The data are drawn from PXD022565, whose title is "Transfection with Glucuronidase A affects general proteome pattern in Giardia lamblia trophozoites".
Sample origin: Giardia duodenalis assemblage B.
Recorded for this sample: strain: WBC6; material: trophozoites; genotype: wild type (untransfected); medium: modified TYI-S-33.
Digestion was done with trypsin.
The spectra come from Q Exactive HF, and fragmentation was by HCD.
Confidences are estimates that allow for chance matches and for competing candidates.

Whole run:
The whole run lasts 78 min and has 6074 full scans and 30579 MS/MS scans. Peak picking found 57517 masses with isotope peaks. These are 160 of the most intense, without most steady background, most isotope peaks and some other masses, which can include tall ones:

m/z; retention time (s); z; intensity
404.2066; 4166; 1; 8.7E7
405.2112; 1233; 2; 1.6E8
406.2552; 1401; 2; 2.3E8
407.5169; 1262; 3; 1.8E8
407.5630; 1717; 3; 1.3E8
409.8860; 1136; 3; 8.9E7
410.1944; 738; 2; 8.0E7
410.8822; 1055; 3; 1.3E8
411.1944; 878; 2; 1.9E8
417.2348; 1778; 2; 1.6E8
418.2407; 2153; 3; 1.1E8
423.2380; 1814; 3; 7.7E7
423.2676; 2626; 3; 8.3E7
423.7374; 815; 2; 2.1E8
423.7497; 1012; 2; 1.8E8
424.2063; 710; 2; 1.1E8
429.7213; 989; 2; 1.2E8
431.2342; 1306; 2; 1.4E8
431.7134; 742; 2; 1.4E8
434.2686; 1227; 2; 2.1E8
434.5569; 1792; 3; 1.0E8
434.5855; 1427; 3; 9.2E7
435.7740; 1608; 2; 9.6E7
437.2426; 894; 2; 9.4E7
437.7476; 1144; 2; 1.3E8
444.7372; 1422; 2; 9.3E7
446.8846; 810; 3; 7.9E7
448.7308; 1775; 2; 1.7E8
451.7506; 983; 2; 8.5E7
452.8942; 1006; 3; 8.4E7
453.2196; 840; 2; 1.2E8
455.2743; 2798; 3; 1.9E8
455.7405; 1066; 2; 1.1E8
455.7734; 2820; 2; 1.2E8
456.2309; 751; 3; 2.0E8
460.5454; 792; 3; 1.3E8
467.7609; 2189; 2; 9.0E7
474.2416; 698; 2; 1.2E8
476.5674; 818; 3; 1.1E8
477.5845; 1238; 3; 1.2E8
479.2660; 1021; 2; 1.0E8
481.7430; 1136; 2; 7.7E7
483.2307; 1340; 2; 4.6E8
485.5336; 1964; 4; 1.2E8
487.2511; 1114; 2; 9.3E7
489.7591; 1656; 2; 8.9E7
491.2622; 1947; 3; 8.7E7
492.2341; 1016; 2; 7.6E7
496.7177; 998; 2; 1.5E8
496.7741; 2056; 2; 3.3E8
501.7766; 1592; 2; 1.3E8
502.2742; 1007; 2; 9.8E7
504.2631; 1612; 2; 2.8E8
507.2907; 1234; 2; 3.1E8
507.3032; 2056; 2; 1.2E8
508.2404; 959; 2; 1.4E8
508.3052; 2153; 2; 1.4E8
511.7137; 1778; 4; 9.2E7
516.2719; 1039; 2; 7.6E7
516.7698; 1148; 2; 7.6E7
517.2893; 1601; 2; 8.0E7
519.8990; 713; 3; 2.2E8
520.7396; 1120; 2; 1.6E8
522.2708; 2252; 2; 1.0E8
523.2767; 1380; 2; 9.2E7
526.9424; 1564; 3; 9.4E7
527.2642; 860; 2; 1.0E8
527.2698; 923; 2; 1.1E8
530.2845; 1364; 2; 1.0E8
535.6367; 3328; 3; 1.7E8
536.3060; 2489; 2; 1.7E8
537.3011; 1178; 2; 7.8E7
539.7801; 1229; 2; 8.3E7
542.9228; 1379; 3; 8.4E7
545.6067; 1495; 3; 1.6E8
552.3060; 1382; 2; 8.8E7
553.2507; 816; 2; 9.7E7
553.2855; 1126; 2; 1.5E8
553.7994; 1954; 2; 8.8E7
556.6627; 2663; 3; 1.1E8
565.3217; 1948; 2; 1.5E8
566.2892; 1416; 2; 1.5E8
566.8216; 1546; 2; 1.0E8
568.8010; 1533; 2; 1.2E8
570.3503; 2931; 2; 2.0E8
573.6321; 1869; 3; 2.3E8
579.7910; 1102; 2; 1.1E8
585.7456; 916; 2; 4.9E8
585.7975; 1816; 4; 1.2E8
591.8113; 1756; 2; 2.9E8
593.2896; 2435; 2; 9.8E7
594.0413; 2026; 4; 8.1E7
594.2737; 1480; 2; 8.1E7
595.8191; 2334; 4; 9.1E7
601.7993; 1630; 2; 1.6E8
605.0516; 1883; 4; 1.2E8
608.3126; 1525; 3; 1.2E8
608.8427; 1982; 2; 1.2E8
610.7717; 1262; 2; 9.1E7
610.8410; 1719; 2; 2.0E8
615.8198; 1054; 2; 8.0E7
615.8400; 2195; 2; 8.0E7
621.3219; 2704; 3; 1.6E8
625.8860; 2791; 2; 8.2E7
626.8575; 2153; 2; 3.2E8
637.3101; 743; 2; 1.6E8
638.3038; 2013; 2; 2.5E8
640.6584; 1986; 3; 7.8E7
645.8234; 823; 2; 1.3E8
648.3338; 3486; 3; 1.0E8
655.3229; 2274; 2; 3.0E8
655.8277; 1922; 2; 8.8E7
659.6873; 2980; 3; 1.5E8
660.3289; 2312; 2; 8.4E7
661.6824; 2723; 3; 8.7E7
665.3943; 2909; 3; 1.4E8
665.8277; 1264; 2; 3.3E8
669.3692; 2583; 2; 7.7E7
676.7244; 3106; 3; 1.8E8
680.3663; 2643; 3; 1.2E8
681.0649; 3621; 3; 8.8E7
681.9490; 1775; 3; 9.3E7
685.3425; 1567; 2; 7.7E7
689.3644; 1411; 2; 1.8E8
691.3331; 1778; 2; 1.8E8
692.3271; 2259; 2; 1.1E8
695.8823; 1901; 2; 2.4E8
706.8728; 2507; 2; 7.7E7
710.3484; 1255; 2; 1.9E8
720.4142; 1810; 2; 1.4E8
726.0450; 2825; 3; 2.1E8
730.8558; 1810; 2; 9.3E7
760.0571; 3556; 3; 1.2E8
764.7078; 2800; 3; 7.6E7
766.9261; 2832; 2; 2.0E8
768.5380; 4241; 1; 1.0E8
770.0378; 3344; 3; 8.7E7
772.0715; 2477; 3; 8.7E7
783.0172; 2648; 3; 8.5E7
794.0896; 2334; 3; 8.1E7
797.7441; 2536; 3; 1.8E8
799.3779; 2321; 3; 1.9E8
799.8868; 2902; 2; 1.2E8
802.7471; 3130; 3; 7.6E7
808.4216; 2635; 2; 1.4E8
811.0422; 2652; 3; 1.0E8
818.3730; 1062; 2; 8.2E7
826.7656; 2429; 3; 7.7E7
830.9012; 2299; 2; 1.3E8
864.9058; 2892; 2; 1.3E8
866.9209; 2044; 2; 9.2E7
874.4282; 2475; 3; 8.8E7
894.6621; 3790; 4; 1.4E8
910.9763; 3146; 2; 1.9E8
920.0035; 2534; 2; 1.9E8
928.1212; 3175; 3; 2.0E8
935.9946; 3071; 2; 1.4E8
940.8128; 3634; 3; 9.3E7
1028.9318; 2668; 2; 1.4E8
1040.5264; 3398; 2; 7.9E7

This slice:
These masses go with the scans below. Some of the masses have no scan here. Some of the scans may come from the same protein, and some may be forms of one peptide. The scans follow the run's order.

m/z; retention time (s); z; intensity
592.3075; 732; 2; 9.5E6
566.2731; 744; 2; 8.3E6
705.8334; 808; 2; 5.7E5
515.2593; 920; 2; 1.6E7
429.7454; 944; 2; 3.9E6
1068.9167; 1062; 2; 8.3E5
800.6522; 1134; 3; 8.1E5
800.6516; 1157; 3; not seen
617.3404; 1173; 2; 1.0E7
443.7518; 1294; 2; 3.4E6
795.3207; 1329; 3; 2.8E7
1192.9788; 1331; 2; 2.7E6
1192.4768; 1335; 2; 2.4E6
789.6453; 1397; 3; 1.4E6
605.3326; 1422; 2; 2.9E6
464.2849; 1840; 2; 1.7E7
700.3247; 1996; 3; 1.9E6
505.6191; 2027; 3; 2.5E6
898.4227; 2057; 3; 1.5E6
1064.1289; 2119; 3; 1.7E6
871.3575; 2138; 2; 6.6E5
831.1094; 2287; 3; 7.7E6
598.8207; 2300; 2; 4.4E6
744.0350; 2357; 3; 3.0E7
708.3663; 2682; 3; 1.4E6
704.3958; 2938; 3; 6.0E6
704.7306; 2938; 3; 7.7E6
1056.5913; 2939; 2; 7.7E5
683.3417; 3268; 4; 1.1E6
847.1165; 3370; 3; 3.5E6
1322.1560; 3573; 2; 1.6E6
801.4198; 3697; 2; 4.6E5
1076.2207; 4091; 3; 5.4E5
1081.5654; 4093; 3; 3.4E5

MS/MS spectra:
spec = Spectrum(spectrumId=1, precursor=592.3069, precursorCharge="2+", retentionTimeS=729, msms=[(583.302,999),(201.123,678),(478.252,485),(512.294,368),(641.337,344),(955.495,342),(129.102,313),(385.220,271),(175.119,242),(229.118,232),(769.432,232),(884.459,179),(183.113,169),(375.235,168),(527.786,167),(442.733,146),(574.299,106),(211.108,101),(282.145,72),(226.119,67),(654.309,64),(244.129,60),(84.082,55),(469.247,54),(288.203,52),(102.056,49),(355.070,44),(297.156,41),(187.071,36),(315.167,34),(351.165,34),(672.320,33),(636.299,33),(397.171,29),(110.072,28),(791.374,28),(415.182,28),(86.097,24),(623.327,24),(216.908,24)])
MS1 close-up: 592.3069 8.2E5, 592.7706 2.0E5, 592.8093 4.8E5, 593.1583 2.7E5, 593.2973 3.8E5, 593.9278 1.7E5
What it could be: {"EVADKEHSLR": "99%"}
Explained peaks: 583.30 [precursor-H2O++]; 201.12 [a2]; 478.25 [y8++]; 512.29 [y4]; 641.34 [y5]; 955.50 [y8]; 385.22 [y6++]; 175.12 [y1]; 229.12 [b2]; 769.43 [y6]; 884.46 [y7]; 375.24 [y3]; 527.79 [y9++]; 442.73 [y7++]; 211.11 [b2-H2O]; 282.15 [b3-H2O]; 654.31 [b6-H2O]; 244.13 [int(DK)]; 84.08 [immonium K-NH3]; 469.25 [y8-H2O++]; 288.20 [y2]; 102.06 [a1]; 187.07 [int(AD)]; 315.17 [int(ADK)]; 672.32 [b6]; 397.17 [b4-H2O]; 110.07 [immonium H]; 791.37 [b7-H2O]; 415.18 [b4]; 86.10 [immonium L/I]; 623.33 [y5-H2O]

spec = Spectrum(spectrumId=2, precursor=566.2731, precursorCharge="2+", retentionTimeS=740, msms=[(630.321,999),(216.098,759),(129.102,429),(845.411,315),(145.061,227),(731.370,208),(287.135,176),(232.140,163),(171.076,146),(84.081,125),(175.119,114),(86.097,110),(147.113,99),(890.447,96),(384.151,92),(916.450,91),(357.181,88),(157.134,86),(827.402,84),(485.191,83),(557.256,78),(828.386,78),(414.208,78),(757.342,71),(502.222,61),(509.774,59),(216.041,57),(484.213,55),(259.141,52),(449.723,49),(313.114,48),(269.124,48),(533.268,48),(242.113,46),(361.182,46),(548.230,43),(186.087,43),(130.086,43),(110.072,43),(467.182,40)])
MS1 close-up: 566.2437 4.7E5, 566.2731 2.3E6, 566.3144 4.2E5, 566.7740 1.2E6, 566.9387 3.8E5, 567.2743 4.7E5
What it could be: {"SGAANTPTAEGR": "99%"}
Explained peaks: 630.32 [y6]; 216.10 [b3]; 845.41 [y8]; 145.06 [b2]; 731.37 [y7]; 287.14 [b4]; 232.14 [y2]; 175.12 [y1]; 384.15 [b5-NH3]; 916.45 [y9]; 357.18 [y7-H2O++]; 827.40 [y8-H2O]; 828.39 [y8-NH3]; 414.21 [y4-H2O]; 502.22 [b6]; 484.21 [b6-H2O]; 259.14 [a4]; 449.72 [y9-H2O++]; 269.12 [b4-H2O]; 533.27 [y5]; 361.18 [y3]; 186.09 [int(AN)]

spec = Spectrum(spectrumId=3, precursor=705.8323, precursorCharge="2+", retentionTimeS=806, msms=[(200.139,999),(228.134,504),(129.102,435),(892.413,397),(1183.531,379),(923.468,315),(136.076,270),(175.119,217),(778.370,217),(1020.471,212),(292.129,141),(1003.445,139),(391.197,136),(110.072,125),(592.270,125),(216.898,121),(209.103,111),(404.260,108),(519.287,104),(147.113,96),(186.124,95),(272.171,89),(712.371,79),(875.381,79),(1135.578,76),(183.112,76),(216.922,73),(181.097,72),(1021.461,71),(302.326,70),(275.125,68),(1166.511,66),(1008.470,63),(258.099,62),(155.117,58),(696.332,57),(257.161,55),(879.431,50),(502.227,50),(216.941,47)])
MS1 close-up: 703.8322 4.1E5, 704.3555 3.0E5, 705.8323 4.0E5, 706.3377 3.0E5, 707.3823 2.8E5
What it could be: {"NIYQNGSDDTKR": "99%"}
Explained peaks: 200.14 [a2]; 228.13 [b2]; 892.41 [y8]; 1183.53 [y10]; 136.08 [immonium Y]; 175.12 [y1]; 778.37 [y7]; 1020.47 [y9]; 292.13 [int(YQ)]; 1003.45 [y9-NH3]; 391.20 [b3]; 592.27 [y10++]; 404.26 [y3]; 519.29 [y4]; 875.38 [y8-NH3]; 1166.51 [y10-NH3]; 502.23 [b4-NH3]

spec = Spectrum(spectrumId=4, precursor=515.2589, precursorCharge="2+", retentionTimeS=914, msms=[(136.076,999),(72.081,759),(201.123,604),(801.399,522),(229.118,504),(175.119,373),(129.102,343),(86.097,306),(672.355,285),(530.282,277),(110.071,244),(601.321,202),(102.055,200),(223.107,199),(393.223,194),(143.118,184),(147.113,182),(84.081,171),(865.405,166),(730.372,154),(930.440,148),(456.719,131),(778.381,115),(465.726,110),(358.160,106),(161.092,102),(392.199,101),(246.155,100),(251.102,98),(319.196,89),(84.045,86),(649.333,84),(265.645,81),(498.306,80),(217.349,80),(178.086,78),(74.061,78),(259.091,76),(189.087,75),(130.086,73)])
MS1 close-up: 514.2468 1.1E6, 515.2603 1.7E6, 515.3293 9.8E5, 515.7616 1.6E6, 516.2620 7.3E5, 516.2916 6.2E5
What it could be: {"VEEAAHAFR": "99%"}
Explained peaks: 72.08 [immonium V]; 201.12 [a2]; 801.40 [y7]; 229.12 [b2]; 175.12 [y1]; 672.36 [y6]; 530.28 [y4]; 110.07 [immonium H]; 601.32 [y5]; 102.06 [immonium E]; 393.22 [y3]; 930.44 [y8]; 456.72 [y8-H2O++]; 465.73 [y8++]; 358.16 [b3]; 392.20 [y7-H2O++]; 84.05 [immonium E-H2O]; 265.65 [y4++]; 259.09 [int(EE)]

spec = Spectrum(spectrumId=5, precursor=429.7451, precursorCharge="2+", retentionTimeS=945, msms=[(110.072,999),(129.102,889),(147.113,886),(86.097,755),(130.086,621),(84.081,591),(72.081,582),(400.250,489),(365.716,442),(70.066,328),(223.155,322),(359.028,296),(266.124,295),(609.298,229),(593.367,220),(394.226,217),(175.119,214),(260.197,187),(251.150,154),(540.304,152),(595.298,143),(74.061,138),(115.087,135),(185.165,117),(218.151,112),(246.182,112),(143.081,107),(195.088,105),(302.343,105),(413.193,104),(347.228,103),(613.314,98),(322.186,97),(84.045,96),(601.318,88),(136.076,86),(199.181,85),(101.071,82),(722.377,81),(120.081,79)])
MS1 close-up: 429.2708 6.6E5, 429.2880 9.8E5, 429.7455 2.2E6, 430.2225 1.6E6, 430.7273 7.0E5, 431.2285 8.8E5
What it could be: {"AGHFVTVK": "99%"}
Explained peaks: 110.07 [immonium H]; 129.10 [y1-H2O]; 147.11 [y1]; 130.09 [y1-NH3]; 84.08 [immonium K-NH3]; 72.08 [immonium V]; 365.72 [y6++]; 266.12 [b3]; 593.37 [y5]; 394.23 [y7++]; 595.30 [b6-H2O]; 74.06 [immonium T]; 246.18 [y2]; 195.09 [int(GH)]; 413.19 [b4]; 347.23 [y3]; 613.31 [b6]; 101.07 [a2]; 120.08 [immonium F]

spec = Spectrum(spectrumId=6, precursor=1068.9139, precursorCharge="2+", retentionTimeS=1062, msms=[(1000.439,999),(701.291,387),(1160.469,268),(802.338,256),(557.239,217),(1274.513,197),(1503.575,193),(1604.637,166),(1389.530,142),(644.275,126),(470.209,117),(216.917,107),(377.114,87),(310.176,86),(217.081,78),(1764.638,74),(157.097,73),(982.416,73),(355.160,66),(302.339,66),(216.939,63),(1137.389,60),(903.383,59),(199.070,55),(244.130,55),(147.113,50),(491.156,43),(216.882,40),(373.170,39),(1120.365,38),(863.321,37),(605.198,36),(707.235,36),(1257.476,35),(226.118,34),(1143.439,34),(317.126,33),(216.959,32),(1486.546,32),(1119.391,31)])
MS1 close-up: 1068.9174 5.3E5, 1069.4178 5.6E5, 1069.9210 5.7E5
What it could be: {"GVSEC[+57.0215]TNDNC[+57.0215]PTTGSSC[+57.0215]YK": "99%"}
Explained peaks: 1000.44 [y9]; 701.29 [y6]; 1160.47 [y10]; 802.34 [y7]; 557.24 [y4]; 1274.51 [y11]; 1503.58 [y13]; 1604.64 [y14]; 1389.53 [y12]; 644.28 [y5]; 470.21 [y3]; 377.11 [int(SEC[+57.0215])]; 310.18 [y2]; 217.08 [int(SE)]; 1764.64 [y15]; 157.10 [b2]; 982.42 [y9-H2O]; 355.16 [b4-H2O]; 1137.39 [b10]; 903.38 [y8]; 199.07 [int(SE-H2O)]; 244.13 [b3]; 147.11 [y1]; 491.16 [int(C[+57.0215]TND)]; 373.17 [b4]; 1120.37 [b10-NH3]; 863.32 [b8]; 1257.48 [y11-NH3]; 226.12 [b3-H2O]; 1143.44 [y10-NH3]; 1486.55 [y13-NH3]; 1119.39 [b10-H2O]

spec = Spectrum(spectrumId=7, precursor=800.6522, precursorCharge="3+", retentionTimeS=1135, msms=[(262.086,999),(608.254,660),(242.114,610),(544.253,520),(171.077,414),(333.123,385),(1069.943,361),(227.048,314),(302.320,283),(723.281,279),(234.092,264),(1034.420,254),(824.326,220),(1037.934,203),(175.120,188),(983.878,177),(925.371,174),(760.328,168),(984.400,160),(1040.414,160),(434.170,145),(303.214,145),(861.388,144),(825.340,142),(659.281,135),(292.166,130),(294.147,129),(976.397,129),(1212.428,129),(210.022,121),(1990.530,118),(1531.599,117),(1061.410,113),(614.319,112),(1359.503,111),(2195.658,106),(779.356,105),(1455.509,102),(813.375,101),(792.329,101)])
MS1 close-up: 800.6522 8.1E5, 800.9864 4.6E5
What it could be: {"TC[+57.0215]ATGYYKENGDDTTDGPC[+57.0215]M[+15.9949]K": "99%"}
Explained peaks: 262.09 [b2]; 608.25 [y5]; 544.25 [y5-CH4SO]; 333.12 [b3]; 1069.94 [y19++]; 723.28 [y6]; 234.09 [a2]; 1034.42 [y18++]; 824.33 [y7]; 1037.93 [y19-CH4SO++]; 983.88 [y17++]; 925.37 [y8]; 760.33 [y7-CH4SO]; 1040.41 [y9]; 434.17 [b4]; 659.28 [y6-CH4SO]; 292.17 [int(YK)]; 294.15 [y2]; 976.40 [y9-CH4SO]; 1212.43 [y11]; 1061.41 [y19-NH3++]; 1455.51 [y13]; 792.33 [y14++]

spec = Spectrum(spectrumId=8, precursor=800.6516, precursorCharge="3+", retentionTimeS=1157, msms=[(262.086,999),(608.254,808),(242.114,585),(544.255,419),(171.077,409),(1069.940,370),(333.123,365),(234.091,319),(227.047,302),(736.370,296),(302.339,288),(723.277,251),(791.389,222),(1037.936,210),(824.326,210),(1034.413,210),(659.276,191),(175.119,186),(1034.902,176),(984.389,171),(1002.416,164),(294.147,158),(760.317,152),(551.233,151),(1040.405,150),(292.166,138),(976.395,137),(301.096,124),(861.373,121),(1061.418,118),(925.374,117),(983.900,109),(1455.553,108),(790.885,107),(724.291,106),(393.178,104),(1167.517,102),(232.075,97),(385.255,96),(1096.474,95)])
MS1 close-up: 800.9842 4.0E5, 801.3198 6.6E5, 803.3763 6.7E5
Same precursor as scan 7 and at about the same time. Recurring here: scan 7's y5, y6, y7, y8, y9, y17++, y18++ and y19++.
What it could be: {"TC[+57.0215]ATGYYKENGDDTTDGPC[+57.0215]M[+15.9949]K": "99%"}
Explained peaks: 262.09 [b2]; 608.25 [y5]; 544.26 [y5-CH4SO]; 1069.94 [y19++]; 333.12 [b3]; 234.09 [a2]; 723.28 [y6]; 1037.94 [y19-CH4SO++]; 824.33 [y7]; 1034.41 [y18++]; 1002.42 [y18-CH4SO++]; 294.15 [y2]; 551.23 [y4]; 1040.41 [y9]; 292.17 [int(YK)]; 861.37 [y8-CH4SO]; 1061.42 [y19-NH3++]; 925.37 [y8]; 983.90 [y17++]; 1455.55 [y13]; 393.18 [int(ATGY)]; 232.08 [int(C[+57.0215]A)]

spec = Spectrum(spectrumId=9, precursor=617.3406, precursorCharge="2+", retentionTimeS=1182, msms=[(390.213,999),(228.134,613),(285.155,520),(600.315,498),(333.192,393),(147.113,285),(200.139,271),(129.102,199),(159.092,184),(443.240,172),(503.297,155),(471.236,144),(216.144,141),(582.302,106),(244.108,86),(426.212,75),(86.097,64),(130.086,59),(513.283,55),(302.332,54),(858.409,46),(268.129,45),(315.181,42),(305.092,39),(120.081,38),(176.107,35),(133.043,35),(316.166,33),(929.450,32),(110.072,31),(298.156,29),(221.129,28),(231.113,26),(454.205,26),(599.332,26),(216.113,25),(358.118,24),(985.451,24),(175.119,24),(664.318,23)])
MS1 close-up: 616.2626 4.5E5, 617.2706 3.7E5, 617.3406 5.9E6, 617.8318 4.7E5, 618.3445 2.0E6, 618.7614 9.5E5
What it could be: no reliable match

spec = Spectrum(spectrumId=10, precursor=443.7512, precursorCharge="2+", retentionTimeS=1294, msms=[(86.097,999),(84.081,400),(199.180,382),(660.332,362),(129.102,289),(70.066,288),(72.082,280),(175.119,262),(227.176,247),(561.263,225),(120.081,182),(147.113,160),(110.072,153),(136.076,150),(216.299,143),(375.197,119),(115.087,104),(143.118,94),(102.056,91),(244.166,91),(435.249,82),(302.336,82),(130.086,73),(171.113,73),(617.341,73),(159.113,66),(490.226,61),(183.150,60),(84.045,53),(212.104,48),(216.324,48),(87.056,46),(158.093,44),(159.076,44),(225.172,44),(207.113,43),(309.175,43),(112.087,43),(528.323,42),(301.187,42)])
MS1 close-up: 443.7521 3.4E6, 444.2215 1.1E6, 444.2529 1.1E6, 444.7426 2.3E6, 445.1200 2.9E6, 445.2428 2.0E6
What it could be: {"LLVADAER": "99%"}
Explained peaks: 86.10 [immonium L/I]; 199.18 [a2]; 660.33 [y6]; 72.08 [immonium V]; 175.12 [y1]; 227.18 [b2]; 561.26 [y5]; 375.20 [y3]; 143.12 [int(VA-CO)]; 102.06 [immonium E]; 171.11 [int(VA)]; 490.23 [y4]; 84.05 [immonium E-H2O]; 158.09 [y1-NH3]; 112.09 [immonium R-NH3]

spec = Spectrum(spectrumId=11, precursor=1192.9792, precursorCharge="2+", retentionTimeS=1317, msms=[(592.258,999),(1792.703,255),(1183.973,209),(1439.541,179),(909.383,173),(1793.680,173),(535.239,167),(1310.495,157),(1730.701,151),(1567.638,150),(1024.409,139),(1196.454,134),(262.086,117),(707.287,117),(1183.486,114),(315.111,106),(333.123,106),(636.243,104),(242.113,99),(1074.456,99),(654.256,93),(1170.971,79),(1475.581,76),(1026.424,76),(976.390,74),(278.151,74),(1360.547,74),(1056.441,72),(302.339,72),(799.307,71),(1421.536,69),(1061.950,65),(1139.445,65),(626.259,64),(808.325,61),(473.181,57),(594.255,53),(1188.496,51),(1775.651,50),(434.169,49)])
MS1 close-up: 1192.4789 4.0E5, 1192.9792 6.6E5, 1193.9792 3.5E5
What it could be: {"TC[+57.0215]ATGYYKENGDDTTDGPC[+57.0215]MK via the M+1 peak": "99%"}
Explained peaks: 592.26 [y5]; 1792.70 [b16]; 1183.97 [precursor-NH3++]; 1439.54 [y13]; 909.38 [y8]; 535.24 [y4]; 1310.50 [y12]; 1730.70 [y15]; 1567.64 [y14]; 1024.41 [y9]; 1196.45 [y11]; 262.09 [b2]; 707.29 [y6]; 1183.49 [precursor-H2O++]; 315.11 [b3-H2O]; 333.12 [b3]; 636.24 [b6-H2O]; 1074.46 [b9]; 654.26 [b6]; 1475.58 [b13]; 1026.42 [y18++]; 278.15 [y2]; 1360.55 [b12]; 1056.44 [b9-H2O]; 799.31 [b7-H2O]; 1421.54 [y13-H2O]; 1061.95 [y19++]; 1139.45 [y10]; 626.26 [a6]; 808.33 [y7]; 473.18 [b5-H2O]; 1188.50 [b10]; 1775.65 [b16-NH3]; 434.17 [b4]

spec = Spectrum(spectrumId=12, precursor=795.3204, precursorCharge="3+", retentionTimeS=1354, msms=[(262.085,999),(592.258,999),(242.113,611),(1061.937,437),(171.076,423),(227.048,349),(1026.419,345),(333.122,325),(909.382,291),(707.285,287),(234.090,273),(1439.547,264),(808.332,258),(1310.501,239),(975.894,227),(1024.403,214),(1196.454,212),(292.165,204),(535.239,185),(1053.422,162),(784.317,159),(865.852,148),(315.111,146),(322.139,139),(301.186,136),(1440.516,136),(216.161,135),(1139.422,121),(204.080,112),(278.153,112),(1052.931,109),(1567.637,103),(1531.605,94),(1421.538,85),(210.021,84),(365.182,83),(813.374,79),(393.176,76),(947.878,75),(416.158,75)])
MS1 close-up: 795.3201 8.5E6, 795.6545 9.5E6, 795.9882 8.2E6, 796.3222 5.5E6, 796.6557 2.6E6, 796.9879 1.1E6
Compared with scan 8, the neutral mass is about 15.99 Da lighter. Recurring here: scan 8's b2 and b3. Shifted by that mass: scan 8's y2 to 278.15, y4 to 535.24, y5 to 592.26, y6 to 707.29, y7 to 808.33.
What it could be: {"TC[+57.0215]ATGYYKENGDDTTDGPC[+57.0215]MK": "99%"}
Explained peaks: 262.09 [b2]; 592.26 [y5]; 1061.94 [y19++]; 1026.42 [y18++]; 333.12 [b3]; 909.38 [y8]; 707.29 [y6]; 234.09 [a2]; 1439.55 [y13]; 808.33 [y7]; 1310.50 [y12]; 975.89 [y17++]; 1024.40 [y9]; 1196.45 [y11]; 292.17 [int(YK)]; 535.24 [y4]; 1053.42 [y19-NH3++]; 784.32 [y14++]; 865.85 [y15++]; 315.11 [b3-H2O]; 322.14 [int(TGY)]; 1139.42 [y10]; 278.15 [y2]; 1052.93 [y19-H2O++]; 1567.64 [y14]; 1421.54 [y13-H2O]; 393.18 [int(ATGY)]; 416.16 [b4-H2O]

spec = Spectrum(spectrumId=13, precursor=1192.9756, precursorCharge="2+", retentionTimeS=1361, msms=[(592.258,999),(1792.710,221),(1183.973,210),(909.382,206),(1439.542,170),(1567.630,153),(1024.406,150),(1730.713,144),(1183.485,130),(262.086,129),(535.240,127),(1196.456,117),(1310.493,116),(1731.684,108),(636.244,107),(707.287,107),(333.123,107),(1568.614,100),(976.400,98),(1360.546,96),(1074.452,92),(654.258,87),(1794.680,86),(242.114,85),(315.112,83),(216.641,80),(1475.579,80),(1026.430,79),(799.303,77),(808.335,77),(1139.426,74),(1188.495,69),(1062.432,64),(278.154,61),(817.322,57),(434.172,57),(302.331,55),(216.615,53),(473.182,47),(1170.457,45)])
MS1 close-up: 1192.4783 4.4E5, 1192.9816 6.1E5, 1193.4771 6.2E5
What it could be: {"TC[+57.0215]ATGYYKENGDDTTDGPC[+57.0215]MK via the M+1 peak": "99%"}
Explained peaks: 592.26 [y5]; 1792.71 [b16]; 1183.97 [precursor-NH3++]; 909.38 [y8]; 1439.54 [y13]; 1567.63 [y14]; 1024.41 [y9]; 1730.71 [y15]; 1183.49 [precursor-H2O++]; 262.09 [b2]; 535.24 [y4]; 1196.46 [y11]; 1310.49 [y12]; 636.24 [b6-H2O]; 707.29 [y6]; 333.12 [b3]; 1360.55 [b12]; 1074.45 [b9]; 654.26 [b6]; 315.11 [b3-H2O]; 1475.58 [b13]; 1026.43 [y18++]; 799.30 [b7-H2O]; 808.34 [y7]; 1139.43 [y10]; 1188.50 [b10]; 278.15 [y2]; 817.32 [b7]; 434.17 [b4]; 473.18 [b5-H2O]

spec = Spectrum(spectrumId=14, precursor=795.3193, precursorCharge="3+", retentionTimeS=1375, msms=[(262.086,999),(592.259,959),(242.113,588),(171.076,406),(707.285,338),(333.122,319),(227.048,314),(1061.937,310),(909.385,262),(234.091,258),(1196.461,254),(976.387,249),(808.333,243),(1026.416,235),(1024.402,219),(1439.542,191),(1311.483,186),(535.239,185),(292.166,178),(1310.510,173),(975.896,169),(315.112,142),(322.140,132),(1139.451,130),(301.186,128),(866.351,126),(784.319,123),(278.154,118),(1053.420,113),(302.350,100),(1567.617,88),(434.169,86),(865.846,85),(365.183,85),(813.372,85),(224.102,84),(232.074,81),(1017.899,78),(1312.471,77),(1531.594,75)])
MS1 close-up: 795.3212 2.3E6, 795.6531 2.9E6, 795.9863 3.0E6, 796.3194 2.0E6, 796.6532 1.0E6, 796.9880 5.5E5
Same precursor as scan 12 and at about the same time. The peaks in common include that scan's y12, y13, y14, y14++, y15++, y17++, y18++ and y19++.
What it could be: {"TC[+57.0215]ATGYYKENGDDTTDGPC[+57.0215]MK": "99%"}
Explained peaks: 262.09 [b2]; 592.26 [y5]; 707.29 [y6]; 333.12 [b3]; 1061.94 [y19++]; 909.39 [y8]; 234.09 [a2]; 1196.46 [y11]; 808.33 [y7]; 1026.42 [y18++]; 1024.40 [y9]; 1439.54 [y13]; 535.24 [y4]; 292.17 [int(YK)]; 1310.51 [y12]; 975.90 [y17++]; 315.11 [b3-H2O]; 322.14 [int(TGY)]; 1139.45 [y10]; 866.35 [y15++ iso1]; 784.32 [y14++]; 278.15 [y2]; 1053.42 [y19-NH3++]; 1567.62 [y14]; 434.17 [b4]; 865.85 [y15++]; 232.07 [int(C[+57.0215]A)]; 1017.90 [y18-NH3++]

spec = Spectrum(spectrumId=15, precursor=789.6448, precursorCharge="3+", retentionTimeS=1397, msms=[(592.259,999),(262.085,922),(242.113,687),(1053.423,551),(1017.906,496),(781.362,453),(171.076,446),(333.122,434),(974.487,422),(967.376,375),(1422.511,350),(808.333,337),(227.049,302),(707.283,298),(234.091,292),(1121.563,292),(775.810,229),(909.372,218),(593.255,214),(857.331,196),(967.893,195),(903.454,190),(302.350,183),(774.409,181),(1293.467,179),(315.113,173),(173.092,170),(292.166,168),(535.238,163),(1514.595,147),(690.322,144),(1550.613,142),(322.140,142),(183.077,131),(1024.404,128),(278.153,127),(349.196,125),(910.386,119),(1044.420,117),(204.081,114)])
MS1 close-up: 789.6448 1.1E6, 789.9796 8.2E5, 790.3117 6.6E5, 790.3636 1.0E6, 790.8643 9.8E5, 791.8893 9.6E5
Relative to scan 14, the neutral mass is about 17.02 Da lighter. The peaks in common include scan 14's b3, y2, y4, y5, y6, y7, y8 and y9. Moved by the same mass, divided by the ion's charge: that scan's y12 to 1293.47, y13 to 1422.51, y14 to 1550.61, y14++ to 775.81, y15++ to 857.33.
What it could be: {"TC[+57.0215]ATGYYKEN[-17.0265]GDDTTDGPC[+57.0215]MK": "70%"}
Explained peaks: 592.26 [y5]; 262.09 [b2]; 1053.42 [y19++]; 1017.91 [y18++]; 333.12 [b3]; 967.38 [y17++]; 1422.51 [y13]; 808.33 [y7]; 707.28 [y6]; 234.09 [a2]; 775.81 [y14++]; 909.37 [y8]; 857.33 [y15++]; 1293.47 [y12]; 315.11 [b3-H2O]; 173.09 [int(AT)]; 292.17 [int(YK)]; 535.24 [y4]; 1550.61 [y14]; 322.14 [int(TGY)]; 1024.40 [y9]; 278.15 [y2]; 1044.42 [y19-H2O++]

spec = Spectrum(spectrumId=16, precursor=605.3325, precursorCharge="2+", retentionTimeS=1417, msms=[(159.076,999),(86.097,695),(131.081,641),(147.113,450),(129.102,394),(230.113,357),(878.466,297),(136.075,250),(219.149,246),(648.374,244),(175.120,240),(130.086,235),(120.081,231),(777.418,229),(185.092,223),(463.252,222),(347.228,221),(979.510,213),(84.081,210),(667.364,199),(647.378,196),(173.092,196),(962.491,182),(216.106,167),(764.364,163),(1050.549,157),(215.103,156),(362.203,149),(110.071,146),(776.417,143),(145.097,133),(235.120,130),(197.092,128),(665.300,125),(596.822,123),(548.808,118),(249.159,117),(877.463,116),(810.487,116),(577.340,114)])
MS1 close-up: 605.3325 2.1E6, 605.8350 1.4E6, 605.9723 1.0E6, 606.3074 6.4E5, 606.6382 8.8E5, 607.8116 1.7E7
What it could be: {"[+42.0106]-ATANHQVVSLK": "99%"}
Explained peaks: 86.10 [immonium L/I]; 147.11 [y1]; 129.10 [y1-H2O]; 130.09 [y1-NH3]; 347.23 [y3]; 84.08 [immonium K-NH3]; 764.36 [b7]; 215.10 [b2]; 110.07 [immonium H]; 197.09 [b2-H2O]; 665.30 [b6]; 596.82 [precursor-NH3++]; 548.81 [y10++]; 810.49 [y7]

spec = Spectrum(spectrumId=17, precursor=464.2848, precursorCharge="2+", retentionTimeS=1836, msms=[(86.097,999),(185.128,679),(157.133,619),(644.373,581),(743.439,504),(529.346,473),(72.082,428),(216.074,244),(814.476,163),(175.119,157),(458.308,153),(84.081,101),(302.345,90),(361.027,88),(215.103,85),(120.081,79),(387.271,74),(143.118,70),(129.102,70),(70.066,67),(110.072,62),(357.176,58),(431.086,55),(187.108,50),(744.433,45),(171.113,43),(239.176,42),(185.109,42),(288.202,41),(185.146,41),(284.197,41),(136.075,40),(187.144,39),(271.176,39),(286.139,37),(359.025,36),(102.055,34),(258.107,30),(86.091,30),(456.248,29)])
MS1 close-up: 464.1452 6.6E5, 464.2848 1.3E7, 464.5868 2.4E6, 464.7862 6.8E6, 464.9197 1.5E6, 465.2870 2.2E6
What it could be: {"LAVDAAVIR": "99%"}
Explained peaks: 86.10 [immonium L/I]; 185.13 [b2]; 157.13 [a2]; 644.37 [y6]; 743.44 [y7]; 529.35 [y5]; 72.08 [immonium V]; 814.48 [y8]; 175.12 [y1]; 458.31 [y4]; 215.10 [int(VD)]; 387.27 [y3]; 143.12 [int(AV-CO)]; 357.18 [int(AVDA)]; 187.11 [int(VD-CO)]; 171.11 [int(AV)]; 288.20 [y2]; 284.20 [b3]; 271.18 [y2-NH3]; 286.14 [int(AVD)]; 258.11 [int(DAA)]

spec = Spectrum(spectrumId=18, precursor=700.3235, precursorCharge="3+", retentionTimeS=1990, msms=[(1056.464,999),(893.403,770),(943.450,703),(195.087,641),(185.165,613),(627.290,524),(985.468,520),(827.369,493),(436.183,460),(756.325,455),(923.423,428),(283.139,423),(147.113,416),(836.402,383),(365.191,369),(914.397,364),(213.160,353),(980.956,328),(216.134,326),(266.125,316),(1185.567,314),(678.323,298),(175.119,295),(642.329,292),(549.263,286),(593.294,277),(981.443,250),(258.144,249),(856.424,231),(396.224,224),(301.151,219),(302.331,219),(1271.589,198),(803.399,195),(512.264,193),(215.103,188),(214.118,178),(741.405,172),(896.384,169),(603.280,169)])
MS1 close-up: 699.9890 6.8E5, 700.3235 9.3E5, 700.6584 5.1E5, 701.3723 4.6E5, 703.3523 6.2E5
What it could be: {"HGAVFDEASKYSQELC[+57.0215]EK via the M+1 peak": "99%"}
Explained peaks: 1056.46 [y8]; 893.40 [y7]; 943.45 [y16-H2O++]; 195.09 [b2]; 627.29 [b6]; 827.37 [b8]; 436.18 [y3]; 756.33 [b7]; 147.11 [y1]; 365.19 [b4]; 914.40 [b9]; 980.96 [y17++]; 216.13 [int(SK)]; 266.13 [b3]; 678.32 [y5]; 549.26 [y4]; 258.14 [y2-H2O]; 1271.59 [y10]; 512.26 [b5]; 896.38 [b9-H2O]; 603.28 [b11++]

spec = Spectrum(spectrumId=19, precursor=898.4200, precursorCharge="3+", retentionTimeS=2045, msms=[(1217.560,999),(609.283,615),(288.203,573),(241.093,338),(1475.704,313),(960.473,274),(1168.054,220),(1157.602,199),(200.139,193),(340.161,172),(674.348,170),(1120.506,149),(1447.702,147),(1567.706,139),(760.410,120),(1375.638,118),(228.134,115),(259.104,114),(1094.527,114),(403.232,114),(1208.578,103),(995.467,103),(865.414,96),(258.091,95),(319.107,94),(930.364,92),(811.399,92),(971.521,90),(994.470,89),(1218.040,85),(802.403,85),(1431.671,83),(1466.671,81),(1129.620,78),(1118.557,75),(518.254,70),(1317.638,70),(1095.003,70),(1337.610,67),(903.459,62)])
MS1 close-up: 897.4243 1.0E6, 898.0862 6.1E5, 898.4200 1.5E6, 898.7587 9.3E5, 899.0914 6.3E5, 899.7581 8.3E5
What it could be: {"NGSVFVRPNSVC[+57.0215]GTPC[+57.0215]GTQGVDDLR via the M+1 peak": "99%"}
Explained peaks: 1217.56 [y11]; 609.28 [y11++]; 288.20 [y2]; 241.09 [b3-H2O]; 1475.70 [b14]; 960.47 [y9]; 1168.05 [y21++]; 1157.60 [b11]; 340.16 [b4-H2O]; 674.35 [y6]; 1120.51 [y10]; 760.41 [b7]; 1375.64 [y13]; 259.10 [b3]; 1094.53 [y20++]; 403.23 [y3]; 1208.58 [y22-H2O++]; 258.09 [int(PC[+57.0215])]; 319.11 [int(C[+57.0215]GT)]; 971.52 [b9]; 802.40 [y7]; 1129.62 [a11]; 518.25 [y4]; 1317.64 [b12]; 903.46 [y8]

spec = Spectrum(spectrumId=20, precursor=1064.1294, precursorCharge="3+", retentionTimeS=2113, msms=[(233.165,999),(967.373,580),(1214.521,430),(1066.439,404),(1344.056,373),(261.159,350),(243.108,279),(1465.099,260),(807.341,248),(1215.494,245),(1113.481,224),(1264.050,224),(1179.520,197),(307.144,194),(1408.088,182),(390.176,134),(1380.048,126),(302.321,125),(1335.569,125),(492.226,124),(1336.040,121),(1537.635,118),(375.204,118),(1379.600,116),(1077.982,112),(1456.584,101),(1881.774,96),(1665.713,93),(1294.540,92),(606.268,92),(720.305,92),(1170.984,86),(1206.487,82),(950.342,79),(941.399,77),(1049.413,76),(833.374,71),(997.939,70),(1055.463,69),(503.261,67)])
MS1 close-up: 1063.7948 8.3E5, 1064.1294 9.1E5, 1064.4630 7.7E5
What it could be: {"FINGAC[+57.0215]VSDAC[+57.0215]ITDKENDIVC[+57.0215]SNNGQC[+57.0215]K via the M+1 peak": "99%"}
Explained peaks: 233.17 [a2]; 967.37 [y8]; 1214.52 [y21++]; 1066.44 [y9]; 1344.06 [y23++]; 261.16 [b2]; 243.11 [int(NGA)]; 1465.10 [y26++]; 807.34 [y7]; 1113.48 [y19++]; 1264.05 [y22++]; 1179.52 [y10]; 307.14 [y2]; 1408.09 [y25++]; 1335.57 [y23-NH3++]; 492.23 [y4]; 1537.64 [y13]; 375.20 [b3]; 1379.60 [y24++]; 1077.98 [y18++]; 1456.58 [y26-NH3++]; 1881.77 [y16]; 1665.71 [y14]; 1294.54 [y11]; 606.27 [y5]; 720.31 [y6]; 1170.98 [y20++]; 950.34 [y8-NH3]; 941.40 [y16++]; 1049.41 [y9-NH3]; 833.37 [y14++]; 997.94 [y17++]; 503.26 [b5]

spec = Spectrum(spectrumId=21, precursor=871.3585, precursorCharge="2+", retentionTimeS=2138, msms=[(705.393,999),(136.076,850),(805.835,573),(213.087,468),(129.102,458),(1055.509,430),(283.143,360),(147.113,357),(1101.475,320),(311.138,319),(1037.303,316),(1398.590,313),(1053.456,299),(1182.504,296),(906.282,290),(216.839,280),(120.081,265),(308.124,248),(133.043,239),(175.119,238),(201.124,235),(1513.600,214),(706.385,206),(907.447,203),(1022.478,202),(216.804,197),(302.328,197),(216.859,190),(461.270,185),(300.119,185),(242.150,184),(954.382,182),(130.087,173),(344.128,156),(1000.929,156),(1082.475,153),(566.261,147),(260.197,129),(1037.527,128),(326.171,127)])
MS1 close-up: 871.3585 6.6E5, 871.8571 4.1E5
What it could be: {"MPDSEC[+57.0215]DSDPFSNLK": "99%"}
Explained peaks: 705.39 [y6]; 805.84 [y14++]; 129.10 [y1-H2O]; 147.11 [y1]; 1398.59 [y12]; 1182.50 [y10]; 120.08 [immonium F]; 133.04 [immonium C(cam)]; 1513.60 [y13]; 907.45 [y8]; 1022.48 [y9]; 461.27 [y4]; 300.12 [int(PDS)]; 130.09 [y1-NH3]; 344.13 [b3]; 260.20 [y2]

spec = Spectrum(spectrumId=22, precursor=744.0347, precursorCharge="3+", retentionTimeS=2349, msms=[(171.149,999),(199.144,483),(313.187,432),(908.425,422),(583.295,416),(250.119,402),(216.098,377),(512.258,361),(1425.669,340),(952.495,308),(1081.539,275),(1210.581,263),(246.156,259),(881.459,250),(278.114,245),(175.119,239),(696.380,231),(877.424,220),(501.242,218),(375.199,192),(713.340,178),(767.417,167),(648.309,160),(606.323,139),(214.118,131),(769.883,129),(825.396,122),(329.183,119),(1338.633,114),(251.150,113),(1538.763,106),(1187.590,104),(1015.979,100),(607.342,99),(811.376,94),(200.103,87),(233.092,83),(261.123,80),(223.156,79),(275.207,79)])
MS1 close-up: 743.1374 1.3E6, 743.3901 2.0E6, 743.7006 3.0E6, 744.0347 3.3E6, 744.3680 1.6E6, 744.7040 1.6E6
What it could be: {"VVNYSQLSQEEANALAHEAR via the M+1 peak": "90%"}
Explained peaks: 171.15 [a2]; 199.14 [b2]; 313.19 [b3]; 583.30 [y5]; 250.12 [int(NY-CO)]; 216.10 [int(SQ)]; 512.26 [y4]; 1425.67 [y13]; 952.50 [y9]; 1081.54 [y10]; 1210.58 [y11]; 246.16 [y2]; 881.46 [y8]; 278.11 [int(NY)]; 175.12 [y1]; 696.38 [y6]; 877.42 [y16++]; 375.20 [y3]; 713.34 [y13++]; 767.42 [y7]; 214.12 [int(VN)]; 769.88 [y14++]; 825.40 [y15-NH3++]; 329.18 [int(SQL)]; 1338.63 [y12]; 1538.76 [y14]; 1015.98 [y18++]

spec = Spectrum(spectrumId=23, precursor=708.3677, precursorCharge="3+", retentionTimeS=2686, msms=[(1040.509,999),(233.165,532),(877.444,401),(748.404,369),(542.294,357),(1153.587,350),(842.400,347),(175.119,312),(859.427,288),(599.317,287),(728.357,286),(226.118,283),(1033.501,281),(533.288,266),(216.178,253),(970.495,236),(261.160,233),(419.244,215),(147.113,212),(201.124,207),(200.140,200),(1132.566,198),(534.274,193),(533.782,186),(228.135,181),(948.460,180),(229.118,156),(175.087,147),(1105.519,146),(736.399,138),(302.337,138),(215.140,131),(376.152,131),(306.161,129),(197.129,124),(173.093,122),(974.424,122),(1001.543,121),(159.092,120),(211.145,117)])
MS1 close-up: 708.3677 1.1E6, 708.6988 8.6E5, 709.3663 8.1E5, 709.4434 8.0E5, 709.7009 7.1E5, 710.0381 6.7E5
What it could be: {"LRDVDENKLYETIDMLR": "99%"}
Explained peaks: 1040.51 [y8]; 877.44 [y7]; 748.40 [y6]; 542.29 [b9++]; 1153.59 [y9]; 842.40 [b7]; 175.12 [y1]; 859.43 [y7-H2O]; 599.32 [b5]; 728.36 [b6]; 533.29 [b9-H2O++]; 970.50 [b8]; 419.24 [y3]; 201.12 [int(ID-CO)]; 534.27 [y4]; 533.78 [b9-NH3++]; 229.12 [int(ID)]; 215.14 [int(TI)]; 197.13 [int(TI-H2O)]

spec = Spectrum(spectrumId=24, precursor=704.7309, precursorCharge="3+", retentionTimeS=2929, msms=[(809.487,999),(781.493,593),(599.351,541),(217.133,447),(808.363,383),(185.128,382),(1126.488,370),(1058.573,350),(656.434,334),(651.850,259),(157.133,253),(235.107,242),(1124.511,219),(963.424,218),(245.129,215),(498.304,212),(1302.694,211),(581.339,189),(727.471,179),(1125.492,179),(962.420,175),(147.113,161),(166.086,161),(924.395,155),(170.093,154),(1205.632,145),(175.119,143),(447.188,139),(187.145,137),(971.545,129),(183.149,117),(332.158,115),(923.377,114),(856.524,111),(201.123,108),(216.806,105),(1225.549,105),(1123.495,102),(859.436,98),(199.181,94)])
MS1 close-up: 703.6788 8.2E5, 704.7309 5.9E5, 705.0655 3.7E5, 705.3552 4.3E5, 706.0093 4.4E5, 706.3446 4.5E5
What it could be: {"RIIDTPIPFSDEAPSVLIK via the M+1 peak": "99%"}
Explained peaks: 809.49 [b7]; 781.49 [a7]; 599.35 [b5]; 217.13 [int(PF-CO)]; 1058.57 [y10]; 656.43 [y6]; 651.85 [y12++]; 235.11 [int(FS)]; 245.13 [int(PF)]; 498.30 [b4]; 1302.69 [y12]; 581.34 [b5-H2O]; 727.47 [y7]; 147.11 [y1]; 1205.63 [y11]; 447.19 [int(PFSD)]; 187.15 [y3++]; 971.55 [y9]

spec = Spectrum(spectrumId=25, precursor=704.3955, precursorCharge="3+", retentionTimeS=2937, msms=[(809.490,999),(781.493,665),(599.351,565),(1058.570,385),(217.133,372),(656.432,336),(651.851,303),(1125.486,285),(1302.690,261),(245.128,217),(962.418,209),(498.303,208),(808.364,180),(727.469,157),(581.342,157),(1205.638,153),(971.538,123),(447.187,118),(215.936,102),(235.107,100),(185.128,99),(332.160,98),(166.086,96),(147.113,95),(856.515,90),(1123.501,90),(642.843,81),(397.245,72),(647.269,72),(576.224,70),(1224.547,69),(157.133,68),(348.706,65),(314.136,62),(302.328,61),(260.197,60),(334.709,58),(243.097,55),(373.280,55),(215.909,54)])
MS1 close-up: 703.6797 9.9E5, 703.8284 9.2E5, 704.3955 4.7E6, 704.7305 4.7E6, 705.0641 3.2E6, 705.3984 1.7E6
What it could be: {"RIIDTPIPFSDEAPSVLIK": "99%"}
Explained peaks: 809.49 [b7]; 781.49 [a7]; 599.35 [b5]; 1058.57 [y10]; 217.13 [int(PF-CO)]; 656.43 [y6]; 651.85 [y12++]; 1302.69 [y12]; 245.13 [int(PF)]; 498.30 [b4]; 727.47 [y7]; 581.34 [b5-H2O]; 1205.64 [y11]; 971.54 [y9]; 447.19 [int(PFSD)]; 235.11 [int(FS)]; 332.16 [int(PFS)]; 147.11 [y1]; 856.52 [y8]; 642.84 [y12-H2O++]; 397.25 [int(PSVL)]; 647.27 [int(PFSDEA)]; 348.71 [b6++]; 314.14 [int(DTP)]; 260.20 [y2]; 373.28 [y3]

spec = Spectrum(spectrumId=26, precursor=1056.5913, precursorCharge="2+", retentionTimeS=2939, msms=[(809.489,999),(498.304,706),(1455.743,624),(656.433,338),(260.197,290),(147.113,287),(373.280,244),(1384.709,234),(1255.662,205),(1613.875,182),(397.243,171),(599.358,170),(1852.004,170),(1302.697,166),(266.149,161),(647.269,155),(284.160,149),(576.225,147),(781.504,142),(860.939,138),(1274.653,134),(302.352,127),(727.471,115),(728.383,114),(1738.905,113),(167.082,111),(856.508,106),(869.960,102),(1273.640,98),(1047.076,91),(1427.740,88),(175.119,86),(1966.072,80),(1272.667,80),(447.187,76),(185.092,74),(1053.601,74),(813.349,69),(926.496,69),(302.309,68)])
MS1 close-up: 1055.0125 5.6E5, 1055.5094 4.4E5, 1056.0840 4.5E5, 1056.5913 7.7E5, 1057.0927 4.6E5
What it could be: {"RIIDTPIPFSDEAPSVLIK via the M+1 peak": "99%"}
Explained peaks: 809.49 [b7]; 498.30 [b4]; 1455.74 [b13]; 656.43 [y6]; 260.20 [y2]; 147.11 [y1]; 373.28 [y3]; 1384.71 [b12]; 1255.66 [b11]; 1613.88 [y15]; 397.24 [int(PSVL)]; 599.36 [b5]; 1852.00 [b17]; 1302.70 [y12]; 266.15 [int(PSV-H2O)]; 647.27 [int(PFSDEA)]; 284.16 [int(PSV)]; 860.94 [b16-H2O++]; 727.47 [y7]; 728.38 [b13++]; 1738.91 [b16]; 167.08 [int(PS-H2O)]; 856.51 [y8]; 869.96 [b16++]; 1047.08 [precursor-H2O++]; 447.19 [int(PFSD)]; 185.09 [int(PS)]; 1053.60 [b9]; 926.50 [b17++]

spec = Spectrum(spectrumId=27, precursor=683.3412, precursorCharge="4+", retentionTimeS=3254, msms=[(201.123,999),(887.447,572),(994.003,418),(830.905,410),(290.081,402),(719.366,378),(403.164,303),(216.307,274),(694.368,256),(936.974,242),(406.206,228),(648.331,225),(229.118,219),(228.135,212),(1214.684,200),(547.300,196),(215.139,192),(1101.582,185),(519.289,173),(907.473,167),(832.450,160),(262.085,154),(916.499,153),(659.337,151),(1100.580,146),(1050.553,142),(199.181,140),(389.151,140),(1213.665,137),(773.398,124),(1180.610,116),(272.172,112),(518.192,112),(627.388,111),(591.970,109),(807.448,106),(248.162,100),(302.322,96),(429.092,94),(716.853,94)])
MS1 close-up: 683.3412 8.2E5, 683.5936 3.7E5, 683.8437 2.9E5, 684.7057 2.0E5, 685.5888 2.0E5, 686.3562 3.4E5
What it could be: {"DLC[+57.0215]ELLNVLDIDHSSVSSKEEVTK": "99%"}
Explained peaks: 201.12 [a2]; 887.45 [y16++]; 994.00 [y18++]; 830.91 [y15++]; 290.08 [int(C[+57.0215]E)]; 403.16 [int(LC[+57.0215]E)]; 936.97 [y17++]; 229.12 [b2]; 228.14 [int(LN)]; 547.30 [y10++]; 907.47 [y8]; 262.09 [int(C[+57.0215]E-CO)]; 659.34 [y12++]; 1050.55 [y19++]; 389.15 [b3]; 773.40 [y14++]; 1180.61 [y11]; 518.19 [b4]; 591.97 [y16+++]; 248.16 [y2]; 716.85 [y13++]

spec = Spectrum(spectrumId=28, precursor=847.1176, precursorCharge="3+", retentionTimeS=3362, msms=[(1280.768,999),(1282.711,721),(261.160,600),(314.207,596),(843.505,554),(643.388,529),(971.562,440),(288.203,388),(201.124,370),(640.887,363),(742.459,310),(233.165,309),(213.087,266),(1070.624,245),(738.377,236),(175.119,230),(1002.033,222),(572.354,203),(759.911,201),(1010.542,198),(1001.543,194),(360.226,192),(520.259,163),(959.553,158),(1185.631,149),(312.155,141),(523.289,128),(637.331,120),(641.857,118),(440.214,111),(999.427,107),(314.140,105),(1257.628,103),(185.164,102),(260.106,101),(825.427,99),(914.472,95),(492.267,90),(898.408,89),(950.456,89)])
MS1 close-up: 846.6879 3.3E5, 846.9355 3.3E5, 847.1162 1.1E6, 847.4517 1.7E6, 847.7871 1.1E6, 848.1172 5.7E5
What it could be: {"FLVC[+57.0215]PPSIQNTPDVQTVANAVLR": "99%"}
Explained peaks: 1282.71 [y12]; 261.16 [b2]; 843.51 [y8]; 643.39 [y6]; 971.56 [y9]; 288.20 [y2]; 201.12 [int(SI)]; 742.46 [y7]; 233.17 [a2]; 213.09 [int(PD)]; 1070.62 [y10]; 175.12 [y1]; 1002.03 [y19-NH3++]; 572.35 [y5]; 1010.54 [y19++]; 1001.54 [y19-H2O++]; 360.23 [b3]; 520.26 [b4]; 312.16 [int(PDV)]; 523.29 [int(PPSIQ)]; 637.33 [int(PPSIQN)]; 641.86 [y12++]; 440.21 [int(PDVQ)]; 1257.63 [b11]; 260.11 [int(VC[+57.0215])]; 914.47 [b8]; 492.27 [a4]

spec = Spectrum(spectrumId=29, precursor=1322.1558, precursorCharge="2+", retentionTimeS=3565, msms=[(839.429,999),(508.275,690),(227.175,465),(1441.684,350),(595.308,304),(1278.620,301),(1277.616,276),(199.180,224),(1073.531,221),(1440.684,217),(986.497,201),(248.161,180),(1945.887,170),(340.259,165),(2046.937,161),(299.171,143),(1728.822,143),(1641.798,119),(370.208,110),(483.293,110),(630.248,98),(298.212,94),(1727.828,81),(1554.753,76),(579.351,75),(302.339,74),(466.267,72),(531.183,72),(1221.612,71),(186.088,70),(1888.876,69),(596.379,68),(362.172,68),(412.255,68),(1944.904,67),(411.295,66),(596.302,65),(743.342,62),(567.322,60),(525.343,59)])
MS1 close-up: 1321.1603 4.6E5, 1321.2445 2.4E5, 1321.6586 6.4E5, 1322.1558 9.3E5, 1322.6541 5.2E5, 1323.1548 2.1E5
What it could be: none found

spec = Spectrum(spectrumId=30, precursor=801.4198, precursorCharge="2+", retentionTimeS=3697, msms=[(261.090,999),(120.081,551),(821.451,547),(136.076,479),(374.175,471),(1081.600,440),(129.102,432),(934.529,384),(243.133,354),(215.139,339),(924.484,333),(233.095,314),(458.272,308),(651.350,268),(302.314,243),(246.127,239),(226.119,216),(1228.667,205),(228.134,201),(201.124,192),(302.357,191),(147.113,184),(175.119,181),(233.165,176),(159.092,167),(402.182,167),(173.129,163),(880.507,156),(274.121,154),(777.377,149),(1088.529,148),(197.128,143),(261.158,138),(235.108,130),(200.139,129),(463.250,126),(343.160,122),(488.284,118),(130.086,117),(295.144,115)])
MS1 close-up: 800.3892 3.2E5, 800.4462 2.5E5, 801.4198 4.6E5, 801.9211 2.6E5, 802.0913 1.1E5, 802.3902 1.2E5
What it could be: {"MELFFLGLYNNIK": "99%"}
Explained peaks: 261.09 [b2]; 120.08 [immonium F]; 821.45 [y7]; 136.08 [immonium Y]; 374.18 [b3]; 1081.60 [y9]; 129.10 [y1-H2O]; 934.53 [y8]; 243.13 [int(EL)]; 215.14 [int(EL-CO)]; 233.10 [a2]; 651.35 [y5]; 1228.67 [y10]; 228.13 [int(NI)]; 147.11 [y1]; 233.17 [int(LF-CO)]; 261.16 [int(LF)]; 200.14 [int(NI-CO)]; 488.28 [y4]; 130.09 [y1-NH3]; 295.14 [int(FF)]

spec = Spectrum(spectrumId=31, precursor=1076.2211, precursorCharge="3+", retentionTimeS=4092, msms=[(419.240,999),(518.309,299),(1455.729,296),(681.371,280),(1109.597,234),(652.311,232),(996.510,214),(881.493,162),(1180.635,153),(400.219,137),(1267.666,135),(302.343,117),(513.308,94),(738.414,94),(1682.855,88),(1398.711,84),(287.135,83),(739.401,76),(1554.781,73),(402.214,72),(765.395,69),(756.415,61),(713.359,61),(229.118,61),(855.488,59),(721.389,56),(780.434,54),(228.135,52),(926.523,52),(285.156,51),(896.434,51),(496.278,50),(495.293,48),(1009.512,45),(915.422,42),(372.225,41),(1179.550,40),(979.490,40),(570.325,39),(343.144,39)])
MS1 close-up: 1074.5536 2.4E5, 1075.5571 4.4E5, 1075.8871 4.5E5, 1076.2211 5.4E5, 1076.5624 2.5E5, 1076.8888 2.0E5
What it could be: {"TANLLGSVVANAC[+57.0215]TAVGAVGMSAIDTVYVPFR via the M+2 peak": "95%"}
Explained peaks: 419.24 [y3]; 518.31 [y4]; 1455.73 [y13]; 681.37 [y5]; 1109.60 [y9]; 996.51 [y8]; 881.49 [y7]; 1180.64 [y10]; 400.22 [b4]; 1267.67 [y11]; 513.31 [b5]; 738.41 [b8-H2O]; 1682.86 [y16]; 1398.71 [y12]; 287.14 [b3]; 739.40 [b8-NH3]; 1554.78 [y14]; 402.21 [y3-NH3]; 756.42 [b8]; 229.12 [int(ID)]; 855.49 [b9]; 780.43 [y6]; 228.14 [int(NL)]; 926.52 [b10]; 285.16 [int(VAN)]; 496.28 [b5-NH3]; 495.29 [b5-H2O]; 372.23 [a4]; 979.49 [y8-NH3]; 570.33 [b6]

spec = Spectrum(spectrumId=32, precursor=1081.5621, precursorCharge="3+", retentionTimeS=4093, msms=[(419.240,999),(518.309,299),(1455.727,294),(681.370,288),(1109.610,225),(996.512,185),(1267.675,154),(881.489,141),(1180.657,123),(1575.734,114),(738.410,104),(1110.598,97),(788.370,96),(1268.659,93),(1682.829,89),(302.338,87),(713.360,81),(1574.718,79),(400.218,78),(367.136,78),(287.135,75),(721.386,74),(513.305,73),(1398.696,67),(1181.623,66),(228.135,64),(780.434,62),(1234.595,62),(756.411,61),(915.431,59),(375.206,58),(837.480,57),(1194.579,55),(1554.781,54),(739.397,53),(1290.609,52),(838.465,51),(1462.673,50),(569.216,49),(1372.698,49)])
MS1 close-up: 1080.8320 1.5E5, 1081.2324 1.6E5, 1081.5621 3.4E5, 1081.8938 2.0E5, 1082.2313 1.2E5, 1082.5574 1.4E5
What it could be: {"TANLLGSVVANAC[+57.0215]TAVGAVGM[+15.9949]SAIDTVYVPFR via the M+2 peak": "85%"}
Explained peaks: 419.24 [y3]; 518.31 [y4]; 681.37 [y5]; 1109.61 [y9]; 996.51 [y8]; 1267.68 [y11]; 881.49 [y7]; 1180.66 [y10]; 738.41 [b8-H2O]; 400.22 [b4]; 287.14 [b3]; 513.31 [b5]; 228.14 [int(NL)]; 780.43 [y6]; 1234.60 [y24-NH3++]; 756.41 [b8]; 837.48 [b9-H2O]; 739.40 [b8-NH3]; 838.47 [b9-NH3]; 1372.70 [b14]

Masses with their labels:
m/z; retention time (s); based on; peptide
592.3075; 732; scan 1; EVADKEHSLR
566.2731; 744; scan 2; SGAANTPTAEGR
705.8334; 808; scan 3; NIYQNGSDDTKR
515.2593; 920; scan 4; VEEAAHAFR
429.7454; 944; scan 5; AGHFVTVK
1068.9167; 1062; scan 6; GVSEC[+57.0215]TNDNC[+57.0215]PTTGSSC[+57.0215]YK
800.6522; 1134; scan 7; TC[+57.0215]ATGYYKENGDDTTDGPC[+57.0215]M[+15.9949]K
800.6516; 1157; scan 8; TC[+57.0215]ATGYYKENGDDTTDGPC[+57.0215]M[+15.9949]K
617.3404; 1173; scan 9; unknown
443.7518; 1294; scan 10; LLVADAER
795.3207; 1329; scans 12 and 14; TC[+57.0215]ATGYYKENGDDTTDGPC[+57.0215]MK
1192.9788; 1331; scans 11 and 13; TC[+57.0215]ATGYYKENGDDTTDGPC[+57.0215]MK via the M+1 peak
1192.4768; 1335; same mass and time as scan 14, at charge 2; TC[+57.0215]ATGYYKENGDDTTDGPC[+57.0215]MK
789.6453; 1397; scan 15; TC[+57.0215]ATGYYKEN[-17.0265]GDDTTDGPC[+57.0215]MK (uncertain)
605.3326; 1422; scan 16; [+42.0106]-ATANHQVVSLK
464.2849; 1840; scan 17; LAVDAAVIR
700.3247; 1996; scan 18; HGAVFDEASKYSQELC[+57.0215]EK via the M+1 peak
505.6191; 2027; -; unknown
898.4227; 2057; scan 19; NGSVFVRPNSVC[+57.0215]GTPC[+57.0215]GTQGVDDLR via the M+1 peak
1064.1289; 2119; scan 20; FINGAC[+57.0215]VSDAC[+57.0215]ITDKENDIVC[+57.0215]SNNGQC[+57.0215]K via the M+1 peak
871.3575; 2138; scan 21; MPDSEC[+57.0215]DSDPFSNLK
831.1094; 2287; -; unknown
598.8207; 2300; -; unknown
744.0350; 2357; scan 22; VVNYSQLSQEEANALAHEAR via the M+1 peak
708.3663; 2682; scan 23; LRDVDENKLYETIDMLR
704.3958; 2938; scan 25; RIIDTPIPFSDEAPSVLIK
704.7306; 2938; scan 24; RIIDTPIPFSDEAPSVLIK via the M+1 peak
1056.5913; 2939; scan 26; RIIDTPIPFSDEAPSVLIK via the M+1 peak
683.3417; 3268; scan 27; DLC[+57.0215]ELLNVLDIDHSSVSSKEEVTK
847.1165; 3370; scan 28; FLVC[+57.0215]PPSIQNTPDVQTVANAVLR
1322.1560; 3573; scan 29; unknown
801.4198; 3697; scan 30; MELFFLGLYNNIK
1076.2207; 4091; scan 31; TANLLGSVVANAC[+57.0215]TAVGAVGMSAIDTVYVPFR via the M+2 peak
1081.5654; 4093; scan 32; TANLLGSVVANAC[+57.0215]TAVGAVGM[+15.9949]SAIDTVYVPFR via the M+2 peak